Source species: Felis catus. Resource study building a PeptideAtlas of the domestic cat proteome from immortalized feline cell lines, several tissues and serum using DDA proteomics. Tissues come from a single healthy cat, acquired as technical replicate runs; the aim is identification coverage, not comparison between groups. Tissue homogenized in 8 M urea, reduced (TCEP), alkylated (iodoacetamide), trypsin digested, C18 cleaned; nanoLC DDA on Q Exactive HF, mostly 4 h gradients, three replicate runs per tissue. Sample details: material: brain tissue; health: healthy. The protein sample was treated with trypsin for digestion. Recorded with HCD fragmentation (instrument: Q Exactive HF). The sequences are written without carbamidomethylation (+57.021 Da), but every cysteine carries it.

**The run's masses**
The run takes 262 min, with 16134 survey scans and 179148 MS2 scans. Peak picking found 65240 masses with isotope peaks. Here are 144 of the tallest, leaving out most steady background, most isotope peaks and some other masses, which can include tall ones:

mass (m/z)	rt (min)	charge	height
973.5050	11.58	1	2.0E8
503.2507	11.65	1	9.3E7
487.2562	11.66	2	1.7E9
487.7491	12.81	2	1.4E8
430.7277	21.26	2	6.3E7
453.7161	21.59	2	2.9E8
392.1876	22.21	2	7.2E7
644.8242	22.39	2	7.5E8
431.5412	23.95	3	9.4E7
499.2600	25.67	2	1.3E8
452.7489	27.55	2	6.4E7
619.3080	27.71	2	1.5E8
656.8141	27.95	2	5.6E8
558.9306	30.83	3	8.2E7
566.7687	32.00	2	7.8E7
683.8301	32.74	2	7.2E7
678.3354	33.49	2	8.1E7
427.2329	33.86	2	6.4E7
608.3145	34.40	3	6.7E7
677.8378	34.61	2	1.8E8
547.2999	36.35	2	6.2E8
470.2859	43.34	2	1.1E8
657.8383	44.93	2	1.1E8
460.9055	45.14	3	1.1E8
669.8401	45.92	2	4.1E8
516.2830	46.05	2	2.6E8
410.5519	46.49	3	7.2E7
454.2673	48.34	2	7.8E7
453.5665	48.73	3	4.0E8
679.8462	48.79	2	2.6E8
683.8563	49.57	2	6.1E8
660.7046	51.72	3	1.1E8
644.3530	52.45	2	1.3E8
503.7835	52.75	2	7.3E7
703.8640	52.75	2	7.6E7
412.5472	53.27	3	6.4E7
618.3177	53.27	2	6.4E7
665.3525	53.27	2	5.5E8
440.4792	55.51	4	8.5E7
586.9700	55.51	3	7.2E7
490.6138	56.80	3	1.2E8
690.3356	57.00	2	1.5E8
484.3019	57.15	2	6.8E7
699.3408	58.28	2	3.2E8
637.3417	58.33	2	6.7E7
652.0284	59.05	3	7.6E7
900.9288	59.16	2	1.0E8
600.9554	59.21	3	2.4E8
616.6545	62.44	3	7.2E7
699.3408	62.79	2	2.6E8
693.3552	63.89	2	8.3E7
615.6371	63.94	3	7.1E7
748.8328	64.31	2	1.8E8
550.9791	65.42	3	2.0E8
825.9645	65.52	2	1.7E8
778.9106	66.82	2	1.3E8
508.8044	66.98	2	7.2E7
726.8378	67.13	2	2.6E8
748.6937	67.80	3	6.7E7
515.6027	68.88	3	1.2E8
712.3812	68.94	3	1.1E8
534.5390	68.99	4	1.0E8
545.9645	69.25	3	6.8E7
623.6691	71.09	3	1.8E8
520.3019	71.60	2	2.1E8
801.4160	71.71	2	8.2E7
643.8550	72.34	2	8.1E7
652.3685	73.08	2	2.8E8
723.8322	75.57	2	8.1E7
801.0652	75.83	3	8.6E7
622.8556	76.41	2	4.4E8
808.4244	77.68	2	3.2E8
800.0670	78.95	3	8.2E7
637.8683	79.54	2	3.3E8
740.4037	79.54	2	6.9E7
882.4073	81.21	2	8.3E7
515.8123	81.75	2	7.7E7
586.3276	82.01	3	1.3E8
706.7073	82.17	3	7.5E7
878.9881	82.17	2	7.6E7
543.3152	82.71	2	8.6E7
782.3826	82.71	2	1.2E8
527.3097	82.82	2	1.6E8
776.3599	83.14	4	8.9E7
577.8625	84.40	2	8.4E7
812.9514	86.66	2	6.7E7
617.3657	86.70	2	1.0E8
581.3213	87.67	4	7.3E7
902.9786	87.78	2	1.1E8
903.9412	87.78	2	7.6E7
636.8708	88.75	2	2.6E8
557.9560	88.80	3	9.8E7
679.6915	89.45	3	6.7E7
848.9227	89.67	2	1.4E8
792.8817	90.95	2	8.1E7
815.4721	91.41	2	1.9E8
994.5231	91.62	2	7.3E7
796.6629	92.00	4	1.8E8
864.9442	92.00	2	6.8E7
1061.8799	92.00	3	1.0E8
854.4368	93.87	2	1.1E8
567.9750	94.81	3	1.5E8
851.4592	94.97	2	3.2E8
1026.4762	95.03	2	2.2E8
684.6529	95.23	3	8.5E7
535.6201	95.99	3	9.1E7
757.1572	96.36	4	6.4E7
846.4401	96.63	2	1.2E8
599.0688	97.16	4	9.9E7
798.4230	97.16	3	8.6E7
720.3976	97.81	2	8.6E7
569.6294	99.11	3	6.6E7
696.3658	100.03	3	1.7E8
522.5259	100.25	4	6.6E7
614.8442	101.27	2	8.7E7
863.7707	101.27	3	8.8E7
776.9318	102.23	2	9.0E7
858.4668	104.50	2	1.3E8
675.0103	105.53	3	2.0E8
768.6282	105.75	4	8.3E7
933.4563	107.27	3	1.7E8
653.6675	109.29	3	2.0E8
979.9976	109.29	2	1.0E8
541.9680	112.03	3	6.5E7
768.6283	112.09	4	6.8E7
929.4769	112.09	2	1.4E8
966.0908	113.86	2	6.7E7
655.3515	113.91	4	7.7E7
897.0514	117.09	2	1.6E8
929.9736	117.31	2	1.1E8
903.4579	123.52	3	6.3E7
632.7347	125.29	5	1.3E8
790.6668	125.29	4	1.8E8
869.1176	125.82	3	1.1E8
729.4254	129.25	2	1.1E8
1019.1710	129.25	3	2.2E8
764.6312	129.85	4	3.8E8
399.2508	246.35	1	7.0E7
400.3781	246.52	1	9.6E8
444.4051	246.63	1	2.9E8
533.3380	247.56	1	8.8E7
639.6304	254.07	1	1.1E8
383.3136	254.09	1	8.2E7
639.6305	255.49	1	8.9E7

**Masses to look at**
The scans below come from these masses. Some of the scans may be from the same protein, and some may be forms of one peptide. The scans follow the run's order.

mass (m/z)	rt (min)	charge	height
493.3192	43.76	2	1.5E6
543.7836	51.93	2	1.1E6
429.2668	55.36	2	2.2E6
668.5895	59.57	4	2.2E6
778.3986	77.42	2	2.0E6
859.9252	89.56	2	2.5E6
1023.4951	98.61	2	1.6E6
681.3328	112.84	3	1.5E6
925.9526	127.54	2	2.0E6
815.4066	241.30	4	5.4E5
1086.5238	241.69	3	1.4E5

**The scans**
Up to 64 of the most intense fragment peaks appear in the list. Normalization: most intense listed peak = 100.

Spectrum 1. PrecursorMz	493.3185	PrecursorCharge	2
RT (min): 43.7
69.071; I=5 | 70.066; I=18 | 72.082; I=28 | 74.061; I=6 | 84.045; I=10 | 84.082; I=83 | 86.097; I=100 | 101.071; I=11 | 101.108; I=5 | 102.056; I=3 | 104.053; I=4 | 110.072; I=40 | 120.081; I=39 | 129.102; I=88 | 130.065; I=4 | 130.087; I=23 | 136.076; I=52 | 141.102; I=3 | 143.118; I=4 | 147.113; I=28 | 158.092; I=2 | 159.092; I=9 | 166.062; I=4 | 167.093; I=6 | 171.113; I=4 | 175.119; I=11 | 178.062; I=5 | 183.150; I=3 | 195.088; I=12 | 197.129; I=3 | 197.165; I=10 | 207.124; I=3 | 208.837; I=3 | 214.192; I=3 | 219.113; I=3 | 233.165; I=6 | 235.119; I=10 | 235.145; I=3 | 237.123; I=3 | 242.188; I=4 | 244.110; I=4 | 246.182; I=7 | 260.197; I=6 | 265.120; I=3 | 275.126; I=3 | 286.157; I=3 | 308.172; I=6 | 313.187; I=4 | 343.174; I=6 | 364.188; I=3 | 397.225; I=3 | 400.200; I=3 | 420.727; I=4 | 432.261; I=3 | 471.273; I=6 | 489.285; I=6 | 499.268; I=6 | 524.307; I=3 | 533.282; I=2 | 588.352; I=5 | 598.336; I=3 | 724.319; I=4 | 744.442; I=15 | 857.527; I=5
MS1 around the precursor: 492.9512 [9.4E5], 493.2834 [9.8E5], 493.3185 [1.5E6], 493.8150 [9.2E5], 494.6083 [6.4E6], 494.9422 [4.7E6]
Ions assigned:
Imm-V: 72.082
Imm-K-17: 84.082
Imm-L/I: 86.097
a1: 101.108
y1-18: 129.102
y1-17: 130.087
y1: 147.113
Imm-W: 159.092
a2: 214.192
b2: 242.188
y2: 246.182
int GVVG: 313.187
y3: 432.261
y4-18: 471.273
y4: 489.285
y5: 588.352
y7: 744.442
y8: 857.527
Peptide call: KIGVVGWVK
Confidence in the match: almost certain, 99%

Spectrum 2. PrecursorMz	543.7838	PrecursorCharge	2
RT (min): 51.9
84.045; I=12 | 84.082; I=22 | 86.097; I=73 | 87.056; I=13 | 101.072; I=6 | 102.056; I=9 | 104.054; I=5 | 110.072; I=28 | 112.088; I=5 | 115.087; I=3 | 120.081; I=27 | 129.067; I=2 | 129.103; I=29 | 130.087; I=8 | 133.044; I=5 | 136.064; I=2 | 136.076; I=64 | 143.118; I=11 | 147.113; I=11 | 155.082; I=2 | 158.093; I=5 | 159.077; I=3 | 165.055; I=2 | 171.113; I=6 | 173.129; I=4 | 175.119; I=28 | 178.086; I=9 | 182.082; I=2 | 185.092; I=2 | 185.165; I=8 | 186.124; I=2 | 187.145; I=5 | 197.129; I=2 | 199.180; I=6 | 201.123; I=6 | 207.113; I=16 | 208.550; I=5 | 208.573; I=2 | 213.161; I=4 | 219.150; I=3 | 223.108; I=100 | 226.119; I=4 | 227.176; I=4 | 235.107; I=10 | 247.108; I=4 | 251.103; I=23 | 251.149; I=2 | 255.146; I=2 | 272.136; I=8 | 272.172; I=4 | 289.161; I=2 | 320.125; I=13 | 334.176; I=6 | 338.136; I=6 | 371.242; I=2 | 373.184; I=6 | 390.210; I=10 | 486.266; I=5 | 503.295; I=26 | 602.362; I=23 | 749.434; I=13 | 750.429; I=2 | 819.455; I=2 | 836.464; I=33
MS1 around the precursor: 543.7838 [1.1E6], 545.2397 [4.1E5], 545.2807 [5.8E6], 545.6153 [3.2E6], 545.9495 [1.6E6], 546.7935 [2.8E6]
Ions assigned:
Imm-L/I: 86.097
Imm-N: 87.056
Imm-R-17: 112.088
Imm-F: 120.081
Imm-Y: 136.076
y1-17: 158.093
y1: 175.119
int VL-28: 185.165
int SF-28: 207.113
int VL: 213.161
a2: 223.108
int SF: 235.107
b2: 251.103
y2-17: 272.136
y2: 289.161
b3-18: 320.125
int SFV: 334.176
b3: 338.136
y3-17: 373.184
y3: 390.210
y4-17: 486.266
y4: 503.295
y5: 602.362
y6: 749.434
y7: 836.464
Peptide call: SYSFVLTNR
Confidence in the match: almost certain, 99%

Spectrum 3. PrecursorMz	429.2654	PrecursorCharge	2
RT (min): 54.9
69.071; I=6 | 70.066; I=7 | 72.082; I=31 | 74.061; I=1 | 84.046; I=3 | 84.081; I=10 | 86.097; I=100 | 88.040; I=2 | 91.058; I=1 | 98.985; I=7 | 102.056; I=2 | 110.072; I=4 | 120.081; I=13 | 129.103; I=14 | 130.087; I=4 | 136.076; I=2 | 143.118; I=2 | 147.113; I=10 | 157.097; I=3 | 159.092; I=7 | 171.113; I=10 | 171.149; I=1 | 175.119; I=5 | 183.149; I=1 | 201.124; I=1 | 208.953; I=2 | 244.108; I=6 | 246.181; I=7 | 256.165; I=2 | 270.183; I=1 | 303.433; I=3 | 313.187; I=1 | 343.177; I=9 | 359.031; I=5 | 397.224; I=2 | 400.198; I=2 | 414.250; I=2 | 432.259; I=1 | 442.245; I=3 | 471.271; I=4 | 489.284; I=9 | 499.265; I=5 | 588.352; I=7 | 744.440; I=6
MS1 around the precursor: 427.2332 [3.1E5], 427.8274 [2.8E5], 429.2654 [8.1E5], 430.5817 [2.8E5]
Against scan 1, the neutral mass is about 128.11 Da lighter. Shared peaks include that scan's y1, y2, y3, y4, y5 and y7.
Ions assigned:
Imm-V: 72.082
Imm-K-17: 84.081
Imm-L/I: 86.097
y1-18: 129.103
y1-17: 130.087
a2: 143.118
y1: 147.113
int GV: 157.097
Imm-W: 159.092
b2: 171.113
int GW: 244.108
y2: 246.181
int GVV: 256.165
b3: 270.183
int GVVG: 313.187
int VGW: 343.177
y3-18: 414.250
y3: 432.259
int VVGW: 442.245
y4-18: 471.271
y4: 489.284
y5: 588.352
y7: 744.440
Peptide call: IGVVGWVK
Confidence in the match: almost certain, 99%

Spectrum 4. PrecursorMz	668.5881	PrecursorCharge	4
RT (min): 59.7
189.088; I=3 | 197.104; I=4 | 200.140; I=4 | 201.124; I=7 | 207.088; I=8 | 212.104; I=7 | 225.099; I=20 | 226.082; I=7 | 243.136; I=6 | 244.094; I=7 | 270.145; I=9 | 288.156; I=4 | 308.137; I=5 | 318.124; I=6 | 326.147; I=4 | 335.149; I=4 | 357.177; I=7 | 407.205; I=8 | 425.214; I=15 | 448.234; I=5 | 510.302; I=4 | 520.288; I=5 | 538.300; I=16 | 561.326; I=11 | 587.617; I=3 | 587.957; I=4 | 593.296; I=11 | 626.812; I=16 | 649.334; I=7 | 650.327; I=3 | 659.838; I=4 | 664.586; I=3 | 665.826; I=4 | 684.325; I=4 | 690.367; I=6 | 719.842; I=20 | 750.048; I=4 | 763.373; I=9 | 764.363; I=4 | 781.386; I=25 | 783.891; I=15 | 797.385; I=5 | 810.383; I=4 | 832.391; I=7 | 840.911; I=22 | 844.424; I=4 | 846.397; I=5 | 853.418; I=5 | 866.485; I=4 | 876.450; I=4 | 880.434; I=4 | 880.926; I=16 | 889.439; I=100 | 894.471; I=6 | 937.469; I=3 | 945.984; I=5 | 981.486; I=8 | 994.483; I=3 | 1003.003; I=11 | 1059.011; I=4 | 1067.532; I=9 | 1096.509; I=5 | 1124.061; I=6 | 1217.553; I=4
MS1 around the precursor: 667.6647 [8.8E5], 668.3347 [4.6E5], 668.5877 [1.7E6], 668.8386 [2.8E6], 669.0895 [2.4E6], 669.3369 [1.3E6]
Ions assigned:
int ST: 189.088
a2: 197.104
int KA: 200.140
int TV: 201.124
b2-18: 207.088
int PN: 212.104
b2: 225.099
int EN-18: 226.082
int LE: 243.136
int EN: 244.094
int STV-18: 270.145
int STV: 288.156
b3-18: 308.137
y2-17: 318.124
b3: 326.147
y2: 335.149
int LEN: 357.177
b4-18: 407.205
b4: 425.214
y3: 448.234
a5: 510.302
b5-18: 520.288
b5: 538.300
y14(3+): 593.296
y9(2+): 626.812
b6-18: 649.334
y10(2+): 684.325
y5: 690.367
y11(2+): 719.842
b7-18: 763.373
b7-17: 764.363
b7: 781.386
y12(2+): 783.891
y13-17(2+): 832.391
y13(2+): 840.911
y6: 853.418
y14-18(2+): 880.434
y14-17(2+): 880.926
y14(2+): 889.439
b8: 894.471
y15-17(2+): 937.469
y15(2+): 945.984
y7: 981.486
y16-17(2+): 994.483
y16(2+): 1003.003
y17-17(2+): 1059.011
y17(2+): 1067.532
y8: 1096.509
y18(2+): 1124.061
Peptide call: HSTVLENLPNKADRDQYELLCR
Confidence in the match: almost certain, 99%

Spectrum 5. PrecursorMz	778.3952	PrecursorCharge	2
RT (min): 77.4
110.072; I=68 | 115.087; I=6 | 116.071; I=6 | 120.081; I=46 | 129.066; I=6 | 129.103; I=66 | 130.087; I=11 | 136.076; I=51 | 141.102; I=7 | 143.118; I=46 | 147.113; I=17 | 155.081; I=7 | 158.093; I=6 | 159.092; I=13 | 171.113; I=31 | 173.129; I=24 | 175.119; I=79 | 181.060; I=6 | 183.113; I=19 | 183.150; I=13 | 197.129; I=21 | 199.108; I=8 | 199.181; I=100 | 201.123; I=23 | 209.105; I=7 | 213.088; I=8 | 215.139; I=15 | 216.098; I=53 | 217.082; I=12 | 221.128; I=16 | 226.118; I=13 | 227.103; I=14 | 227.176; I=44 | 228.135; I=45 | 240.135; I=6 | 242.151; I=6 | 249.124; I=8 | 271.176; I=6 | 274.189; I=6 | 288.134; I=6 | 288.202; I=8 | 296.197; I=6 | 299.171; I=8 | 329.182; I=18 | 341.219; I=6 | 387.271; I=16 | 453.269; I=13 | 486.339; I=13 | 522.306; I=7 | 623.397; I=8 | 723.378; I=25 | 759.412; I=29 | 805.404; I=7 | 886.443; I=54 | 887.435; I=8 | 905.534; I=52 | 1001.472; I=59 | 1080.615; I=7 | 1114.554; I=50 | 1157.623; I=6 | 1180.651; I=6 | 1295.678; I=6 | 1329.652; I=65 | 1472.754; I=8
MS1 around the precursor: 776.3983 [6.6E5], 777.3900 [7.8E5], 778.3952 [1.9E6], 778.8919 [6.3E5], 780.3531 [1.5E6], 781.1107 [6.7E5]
Ions assigned:
Imm-F: 120.081
Imm-Y: 136.076
y1-17: 158.093
int IS-28: 173.129
y1: 175.119
int IS-18: 183.113
a2: 199.181
int IS: 201.123
int SQ: 216.098
b2: 227.176
int QL: 242.151
y2-17: 271.176
y2: 288.202
b3-18: 296.197
int ISQ: 329.182
y4: 522.306
y6: 723.378
y7: 886.443
y8: 1001.472
y9: 1114.554
y11: 1329.652
Peptide call: IISQLDYSNFSIR
Confidence in the match: highly likely, 90%

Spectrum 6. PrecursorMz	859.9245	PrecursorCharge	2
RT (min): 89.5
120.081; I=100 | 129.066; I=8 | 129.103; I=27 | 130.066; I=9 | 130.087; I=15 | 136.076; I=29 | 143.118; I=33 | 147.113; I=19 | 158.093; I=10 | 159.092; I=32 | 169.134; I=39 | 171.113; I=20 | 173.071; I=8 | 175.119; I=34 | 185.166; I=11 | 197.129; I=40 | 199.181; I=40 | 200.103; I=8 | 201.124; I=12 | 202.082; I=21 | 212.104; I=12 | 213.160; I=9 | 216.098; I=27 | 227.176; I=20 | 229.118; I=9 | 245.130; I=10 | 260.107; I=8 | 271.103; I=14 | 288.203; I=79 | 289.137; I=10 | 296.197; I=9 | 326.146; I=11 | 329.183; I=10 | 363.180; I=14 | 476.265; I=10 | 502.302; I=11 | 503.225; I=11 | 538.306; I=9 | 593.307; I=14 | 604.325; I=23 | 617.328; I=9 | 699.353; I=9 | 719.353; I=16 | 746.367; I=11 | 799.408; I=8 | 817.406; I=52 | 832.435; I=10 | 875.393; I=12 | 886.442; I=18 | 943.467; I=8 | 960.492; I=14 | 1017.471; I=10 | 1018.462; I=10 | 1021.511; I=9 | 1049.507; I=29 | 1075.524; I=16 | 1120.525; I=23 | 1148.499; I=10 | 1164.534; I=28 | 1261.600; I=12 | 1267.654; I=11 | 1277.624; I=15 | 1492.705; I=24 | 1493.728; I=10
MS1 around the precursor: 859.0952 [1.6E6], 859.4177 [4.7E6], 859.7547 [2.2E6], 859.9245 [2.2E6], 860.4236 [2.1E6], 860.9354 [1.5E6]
Compared with scan 5, this peptide measures about 163.06 Da heavier. Recurring here: that scan's b2. Shifted by that mass: that scan's y6 to 886.442 (y7 here), y7 to 1049.507 (y8 here), y8 to 1164.534 (y9 here), y9 to 1277.624 (y10 here), y11 to 1492.705 (y12 here).
Ions assigned:
Imm-F: 120.081
Imm-Y: 136.076
a2: 199.181
b2: 227.176
b3-18: 296.197
int ISQ: 329.183
y4: 538.306
y6: 799.408
y7: 886.442
y8: 1049.507
y9: 1164.534
y10: 1277.624
y12: 1492.705
Peptide call: IISQLDYSNFSIRY
Confidence in the match: highly likely, 90%
Apparently also in the isolation window: YTEHSTVGLAQQWDQLDQLGMR, 3+, precursor 859.41. Ions: y1 175.119, y3 363.180, y4 476.265, y5 604.325, y6 719.353, y7 832.435, b8 875.393, y8 960.492, y9 1075.524, y10 1261.600

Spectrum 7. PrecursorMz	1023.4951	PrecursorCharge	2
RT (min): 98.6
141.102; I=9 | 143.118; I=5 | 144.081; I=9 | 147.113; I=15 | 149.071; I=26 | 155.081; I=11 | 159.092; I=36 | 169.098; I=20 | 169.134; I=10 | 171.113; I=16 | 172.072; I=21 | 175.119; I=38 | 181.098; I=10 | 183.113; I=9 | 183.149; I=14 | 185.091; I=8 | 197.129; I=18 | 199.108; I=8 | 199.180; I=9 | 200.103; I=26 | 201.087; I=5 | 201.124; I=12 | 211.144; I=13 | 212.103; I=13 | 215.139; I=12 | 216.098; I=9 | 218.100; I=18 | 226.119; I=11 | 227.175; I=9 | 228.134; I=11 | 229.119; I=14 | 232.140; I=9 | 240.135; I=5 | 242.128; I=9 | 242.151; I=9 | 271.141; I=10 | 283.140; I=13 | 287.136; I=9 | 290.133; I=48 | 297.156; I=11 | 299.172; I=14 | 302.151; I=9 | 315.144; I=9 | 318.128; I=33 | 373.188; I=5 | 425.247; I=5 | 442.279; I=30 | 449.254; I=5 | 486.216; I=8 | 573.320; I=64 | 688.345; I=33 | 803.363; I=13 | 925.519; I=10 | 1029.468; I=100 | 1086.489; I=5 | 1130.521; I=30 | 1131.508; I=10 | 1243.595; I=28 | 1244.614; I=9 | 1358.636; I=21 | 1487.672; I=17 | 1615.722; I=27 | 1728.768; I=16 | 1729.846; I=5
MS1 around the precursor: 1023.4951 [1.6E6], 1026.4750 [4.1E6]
Ions assigned:
int LG-28: 143.118
Imm-W: 159.092
int LG: 171.113
y1: 175.119
int TP-18: 181.098
int PI-28: 183.149
int LT-18: 197.129
int TP: 199.108
int AE: 201.087
int DL-28: 201.124
int PI: 211.144
int LT: 215.139
int DL: 229.119
y2: 232.140
int LGA: 242.151
a2: 290.133
int MLG: 302.151
b2: 318.128
int MLGA: 373.188
y4-17: 425.247
y4: 442.279
y5: 573.320
y6: 688.345
y7: 803.363
y9: 1029.468
y10: 1130.521
y11: 1243.595
y12: 1358.636
y13: 1487.672
y15: 1615.722
Peptide call: WMLGAEDLTPEDDMPIGR
Confidence in the match: highly likely, 90%

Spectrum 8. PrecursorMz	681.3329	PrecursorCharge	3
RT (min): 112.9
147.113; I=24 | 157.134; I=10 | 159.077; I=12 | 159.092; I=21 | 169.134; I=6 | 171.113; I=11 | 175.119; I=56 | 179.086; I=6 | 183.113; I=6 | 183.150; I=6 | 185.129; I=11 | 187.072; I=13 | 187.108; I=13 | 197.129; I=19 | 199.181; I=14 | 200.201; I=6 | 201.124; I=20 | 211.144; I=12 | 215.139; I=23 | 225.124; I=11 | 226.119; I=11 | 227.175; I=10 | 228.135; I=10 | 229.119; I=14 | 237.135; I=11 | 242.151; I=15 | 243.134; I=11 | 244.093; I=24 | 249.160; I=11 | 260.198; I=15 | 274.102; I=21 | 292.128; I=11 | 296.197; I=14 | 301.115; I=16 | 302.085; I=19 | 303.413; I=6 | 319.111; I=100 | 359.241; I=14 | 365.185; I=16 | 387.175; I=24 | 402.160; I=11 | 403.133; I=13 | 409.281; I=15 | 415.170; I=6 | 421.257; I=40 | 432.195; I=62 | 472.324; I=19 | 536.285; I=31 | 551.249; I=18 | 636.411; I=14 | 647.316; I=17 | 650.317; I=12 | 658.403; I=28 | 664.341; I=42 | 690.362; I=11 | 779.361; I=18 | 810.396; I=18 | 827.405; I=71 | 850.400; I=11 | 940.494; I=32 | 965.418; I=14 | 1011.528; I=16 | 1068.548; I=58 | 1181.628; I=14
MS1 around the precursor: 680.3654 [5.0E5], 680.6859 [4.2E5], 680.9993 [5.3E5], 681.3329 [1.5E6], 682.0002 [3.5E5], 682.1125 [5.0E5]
Ions assigned:
y1: 147.113
a2: 215.139
b2-18: 225.124
b2: 243.134
y3: 365.185
y5: 551.249
y6: 650.317
y7: 779.361
b10: 965.418
Peptide call: ELGEGSTFGSALIEVGESMK via the M+1 peak
Confidence in the match: highly likely, 90%

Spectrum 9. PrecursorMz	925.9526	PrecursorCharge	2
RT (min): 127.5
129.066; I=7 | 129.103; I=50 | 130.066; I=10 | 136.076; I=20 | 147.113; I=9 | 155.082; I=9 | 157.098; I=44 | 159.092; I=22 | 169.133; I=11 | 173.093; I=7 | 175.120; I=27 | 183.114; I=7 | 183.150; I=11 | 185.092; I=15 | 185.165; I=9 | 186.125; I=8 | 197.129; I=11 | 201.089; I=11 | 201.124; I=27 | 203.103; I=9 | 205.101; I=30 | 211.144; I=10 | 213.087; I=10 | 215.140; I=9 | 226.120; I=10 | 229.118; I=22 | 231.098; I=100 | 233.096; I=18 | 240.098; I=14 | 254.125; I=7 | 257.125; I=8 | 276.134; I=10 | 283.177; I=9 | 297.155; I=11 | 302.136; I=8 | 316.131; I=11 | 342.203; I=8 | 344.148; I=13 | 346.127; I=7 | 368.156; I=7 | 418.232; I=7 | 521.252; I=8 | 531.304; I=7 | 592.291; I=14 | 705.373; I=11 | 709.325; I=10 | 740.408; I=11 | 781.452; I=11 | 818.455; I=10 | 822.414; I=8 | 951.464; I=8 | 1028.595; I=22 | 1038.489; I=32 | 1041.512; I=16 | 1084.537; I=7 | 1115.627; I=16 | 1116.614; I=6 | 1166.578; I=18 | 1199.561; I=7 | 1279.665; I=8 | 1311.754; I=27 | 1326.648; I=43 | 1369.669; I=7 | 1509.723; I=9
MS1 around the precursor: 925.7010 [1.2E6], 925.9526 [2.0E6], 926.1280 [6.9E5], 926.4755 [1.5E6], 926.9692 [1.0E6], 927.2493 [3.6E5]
Ions assigned:
y1: 175.120
a2: 201.124
b2: 229.118
b3: 342.203
y6: 709.325
y7: 822.414
y8: 951.464
y9: 1038.489
y10: 1166.578
y11: 1279.665
y13: 1509.723
Peptide call: DLIDDLKSELSGNFER
Confidence in the match: almost certain, 99%

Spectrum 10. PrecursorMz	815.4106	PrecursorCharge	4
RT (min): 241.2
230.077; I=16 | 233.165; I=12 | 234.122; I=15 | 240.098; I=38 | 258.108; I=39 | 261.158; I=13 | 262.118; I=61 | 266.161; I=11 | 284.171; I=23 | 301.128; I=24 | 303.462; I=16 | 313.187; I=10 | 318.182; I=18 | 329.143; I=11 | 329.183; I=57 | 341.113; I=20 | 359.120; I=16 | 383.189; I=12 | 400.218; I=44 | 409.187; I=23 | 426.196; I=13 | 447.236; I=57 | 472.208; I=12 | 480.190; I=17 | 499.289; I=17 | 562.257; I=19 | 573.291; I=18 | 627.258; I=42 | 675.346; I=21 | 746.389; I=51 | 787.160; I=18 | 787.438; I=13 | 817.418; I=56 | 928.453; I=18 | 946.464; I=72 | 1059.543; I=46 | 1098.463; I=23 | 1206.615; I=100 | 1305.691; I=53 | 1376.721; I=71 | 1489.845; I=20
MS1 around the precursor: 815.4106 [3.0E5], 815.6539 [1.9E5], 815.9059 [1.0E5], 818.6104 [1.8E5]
Ions assigned:
int ND: 230.077
int FL-28: 233.165
int FN-28: 234.122
int EQ-18: 240.098
int EQ: 258.108
int FL: 261.158
int FN: 262.118
y2-18: 266.161
y2: 284.171
int YH: 301.128
int QLA: 313.187
int AVF: 318.182
int NDV: 329.143
int SQL: 329.183
int END: 359.120
int SQLA: 400.218
int FNF: 409.187
y3: 447.236
b4: 480.190
y4: 562.257
b5: 627.258
y5: 675.346
y6: 746.389
y7: 817.418
y8-18: 928.453
y8: 946.464
y9: 1059.543
b9: 1098.463
y10: 1206.615
y11: 1305.691
y12: 1376.721
Peptide call: SMFNFLENDVEQVSQLAVFIEAALDYHK via the M+1 peak
Confidence in the match: highly likely, 90%

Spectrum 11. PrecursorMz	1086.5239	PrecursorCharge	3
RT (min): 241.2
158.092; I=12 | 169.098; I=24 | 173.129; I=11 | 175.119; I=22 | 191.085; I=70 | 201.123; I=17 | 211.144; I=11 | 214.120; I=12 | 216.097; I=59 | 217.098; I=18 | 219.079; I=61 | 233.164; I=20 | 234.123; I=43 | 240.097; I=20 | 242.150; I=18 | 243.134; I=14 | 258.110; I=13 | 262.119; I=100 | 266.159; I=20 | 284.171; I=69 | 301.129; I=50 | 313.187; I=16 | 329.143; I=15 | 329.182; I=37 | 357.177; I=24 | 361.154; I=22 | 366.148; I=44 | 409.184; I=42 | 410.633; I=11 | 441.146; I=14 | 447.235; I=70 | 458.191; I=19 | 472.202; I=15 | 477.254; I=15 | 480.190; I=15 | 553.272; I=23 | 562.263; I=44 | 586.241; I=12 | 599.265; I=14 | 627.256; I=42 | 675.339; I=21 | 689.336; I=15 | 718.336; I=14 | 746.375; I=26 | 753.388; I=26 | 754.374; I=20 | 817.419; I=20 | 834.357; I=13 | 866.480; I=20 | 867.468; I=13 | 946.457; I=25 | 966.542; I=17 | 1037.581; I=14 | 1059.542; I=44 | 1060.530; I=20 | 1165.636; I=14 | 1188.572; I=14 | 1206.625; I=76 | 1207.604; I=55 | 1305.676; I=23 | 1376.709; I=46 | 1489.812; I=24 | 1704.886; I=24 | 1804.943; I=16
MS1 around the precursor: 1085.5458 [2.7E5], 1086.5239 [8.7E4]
Ions assigned:
a2: 191.085
int SQ: 216.097
int SQ iso1: 217.098
b2: 219.079
int FN-28: 234.123
int EQ-18: 240.097
int QL: 242.150
int LE: 243.134
int EQ: 258.110
int FN: 262.119
y2-18: 266.159
y2: 284.171
int YH: 301.129
int QLA: 313.187
int NDV: 329.143
int SQL: 329.182
int LEN: 357.177
b3: 366.148
int FNF: 409.184
y3: 447.235
int LEND: 472.202
b4: 480.190
y4: 562.263
a5: 599.265
b5: 627.256
y5: 675.339
y6: 746.375
y7: 817.419
y8: 946.457
y9: 1059.542
y10: 1206.625
y11: 1305.676
y12: 1376.709
y13: 1489.812
y15: 1704.886
Peptide call: SMFNFLENDVEQVSQLAVFIEAALDYHK
Confidence in the match: almost certain, 99%

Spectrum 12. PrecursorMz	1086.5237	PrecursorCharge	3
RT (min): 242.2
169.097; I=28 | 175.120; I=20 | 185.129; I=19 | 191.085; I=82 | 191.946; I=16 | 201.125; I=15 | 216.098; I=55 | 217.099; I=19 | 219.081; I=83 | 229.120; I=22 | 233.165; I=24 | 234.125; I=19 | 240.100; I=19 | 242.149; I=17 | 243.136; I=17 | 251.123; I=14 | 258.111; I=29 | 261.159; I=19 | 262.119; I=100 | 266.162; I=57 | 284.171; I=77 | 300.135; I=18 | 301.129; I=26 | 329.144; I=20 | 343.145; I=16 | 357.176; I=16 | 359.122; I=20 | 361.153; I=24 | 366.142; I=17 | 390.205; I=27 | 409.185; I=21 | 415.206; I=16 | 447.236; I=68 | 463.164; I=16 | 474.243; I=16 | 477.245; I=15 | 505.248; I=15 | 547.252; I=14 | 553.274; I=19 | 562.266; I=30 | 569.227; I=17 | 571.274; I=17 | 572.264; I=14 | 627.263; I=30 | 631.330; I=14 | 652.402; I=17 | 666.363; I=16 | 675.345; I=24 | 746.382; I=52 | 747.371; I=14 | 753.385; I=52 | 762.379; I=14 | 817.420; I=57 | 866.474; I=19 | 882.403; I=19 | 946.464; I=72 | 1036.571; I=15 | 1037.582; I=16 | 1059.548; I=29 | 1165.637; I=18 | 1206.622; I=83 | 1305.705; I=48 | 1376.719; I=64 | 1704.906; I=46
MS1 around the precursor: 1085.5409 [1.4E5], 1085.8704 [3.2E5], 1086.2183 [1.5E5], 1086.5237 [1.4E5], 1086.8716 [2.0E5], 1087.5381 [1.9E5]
The same precursor as scan 11. The peaks in common include scan 11's y6, y7, y8, y9, y10, y11, y12 and y15.
Ions assigned:
int LA: 185.129
a2: 191.085
int VE-28: 201.125
int SQ: 216.098
b2: 219.081
int VE: 229.120
int FL-28: 233.165
int FN-28: 234.125
int EQ-18: 240.100
int QL: 242.149
int LE: 243.136
int EQ: 258.111
int FL: 261.159
int FN: 262.119
y2-18: 266.162
y2: 284.171
int YH: 301.129
int NDV: 329.144
int LEN: 357.176
int END: 359.122
b3: 366.142
int FLE: 390.205
int FNF: 409.185
y3: 447.236
b4-17: 463.164
y4: 562.266
b5: 627.263
y5: 675.345
y6: 746.382
y7: 817.420
y8: 946.464
y9: 1059.548
y10: 1206.622
y11: 1305.705
y12: 1376.719
y15: 1704.906
Peptide call: SMFNFLENDVEQVSQLAVFIEAALDYHK
Confidence in the match: almost certain, 99%

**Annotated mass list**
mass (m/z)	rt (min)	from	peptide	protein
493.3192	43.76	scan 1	KIGVVGWVK	ACYP2
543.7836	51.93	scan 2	SYSFVLTNR	PTPRD
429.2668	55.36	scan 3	IGVVGWVK	ACYP2
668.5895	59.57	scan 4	HSTVLENLPNKADRDQYELLCR	Serotransferrin (A0ABI7XZV6)
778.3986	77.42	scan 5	IISQLDYSNFSIR	ACYP2
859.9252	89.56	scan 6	IISQLDYSNFSIRY	ACYP2
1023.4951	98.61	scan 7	WMLGAEDLTPEDDMPIGR	PTPRD
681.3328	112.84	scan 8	ELGEGSTFGSALIEVGESMK via the M+1 peak	SH3GL3
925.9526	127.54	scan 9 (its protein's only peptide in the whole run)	DLIDDLKSELSGNFER	ANXA5 (rests on one peptide)
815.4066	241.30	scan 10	SMFNFLENDVEQVSQLAVFIEAALDYHK via the M+1 peak	SH3GL3
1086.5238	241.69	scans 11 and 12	SMFNFLENDVEQVSQLAVFIEAALDYHK	SH3GL3

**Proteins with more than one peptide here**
- Scans 1, 3, 5 and 6: 4 peptides of acylphosphatase (ACYP2, A0ABI7VRA8). These scans cover residues 31-39 and 84-97 of its 97 residues.
- Scans 2 and 7: 2 peptides of protein-tyrosine-phosphatase (PTPRD, A0ABI7XF39). These scans cover residues 269-286 and 1080-1088 of its 1930 residues.
- Scans 8, 10, 11 and 12: 2 peptides of SH3 domain containing GRB2 like 3, endophilin A3 (SH3GL3, A0ABI7XXC1). These scans cover residues 80-99 and 177-204 of its 324 residues.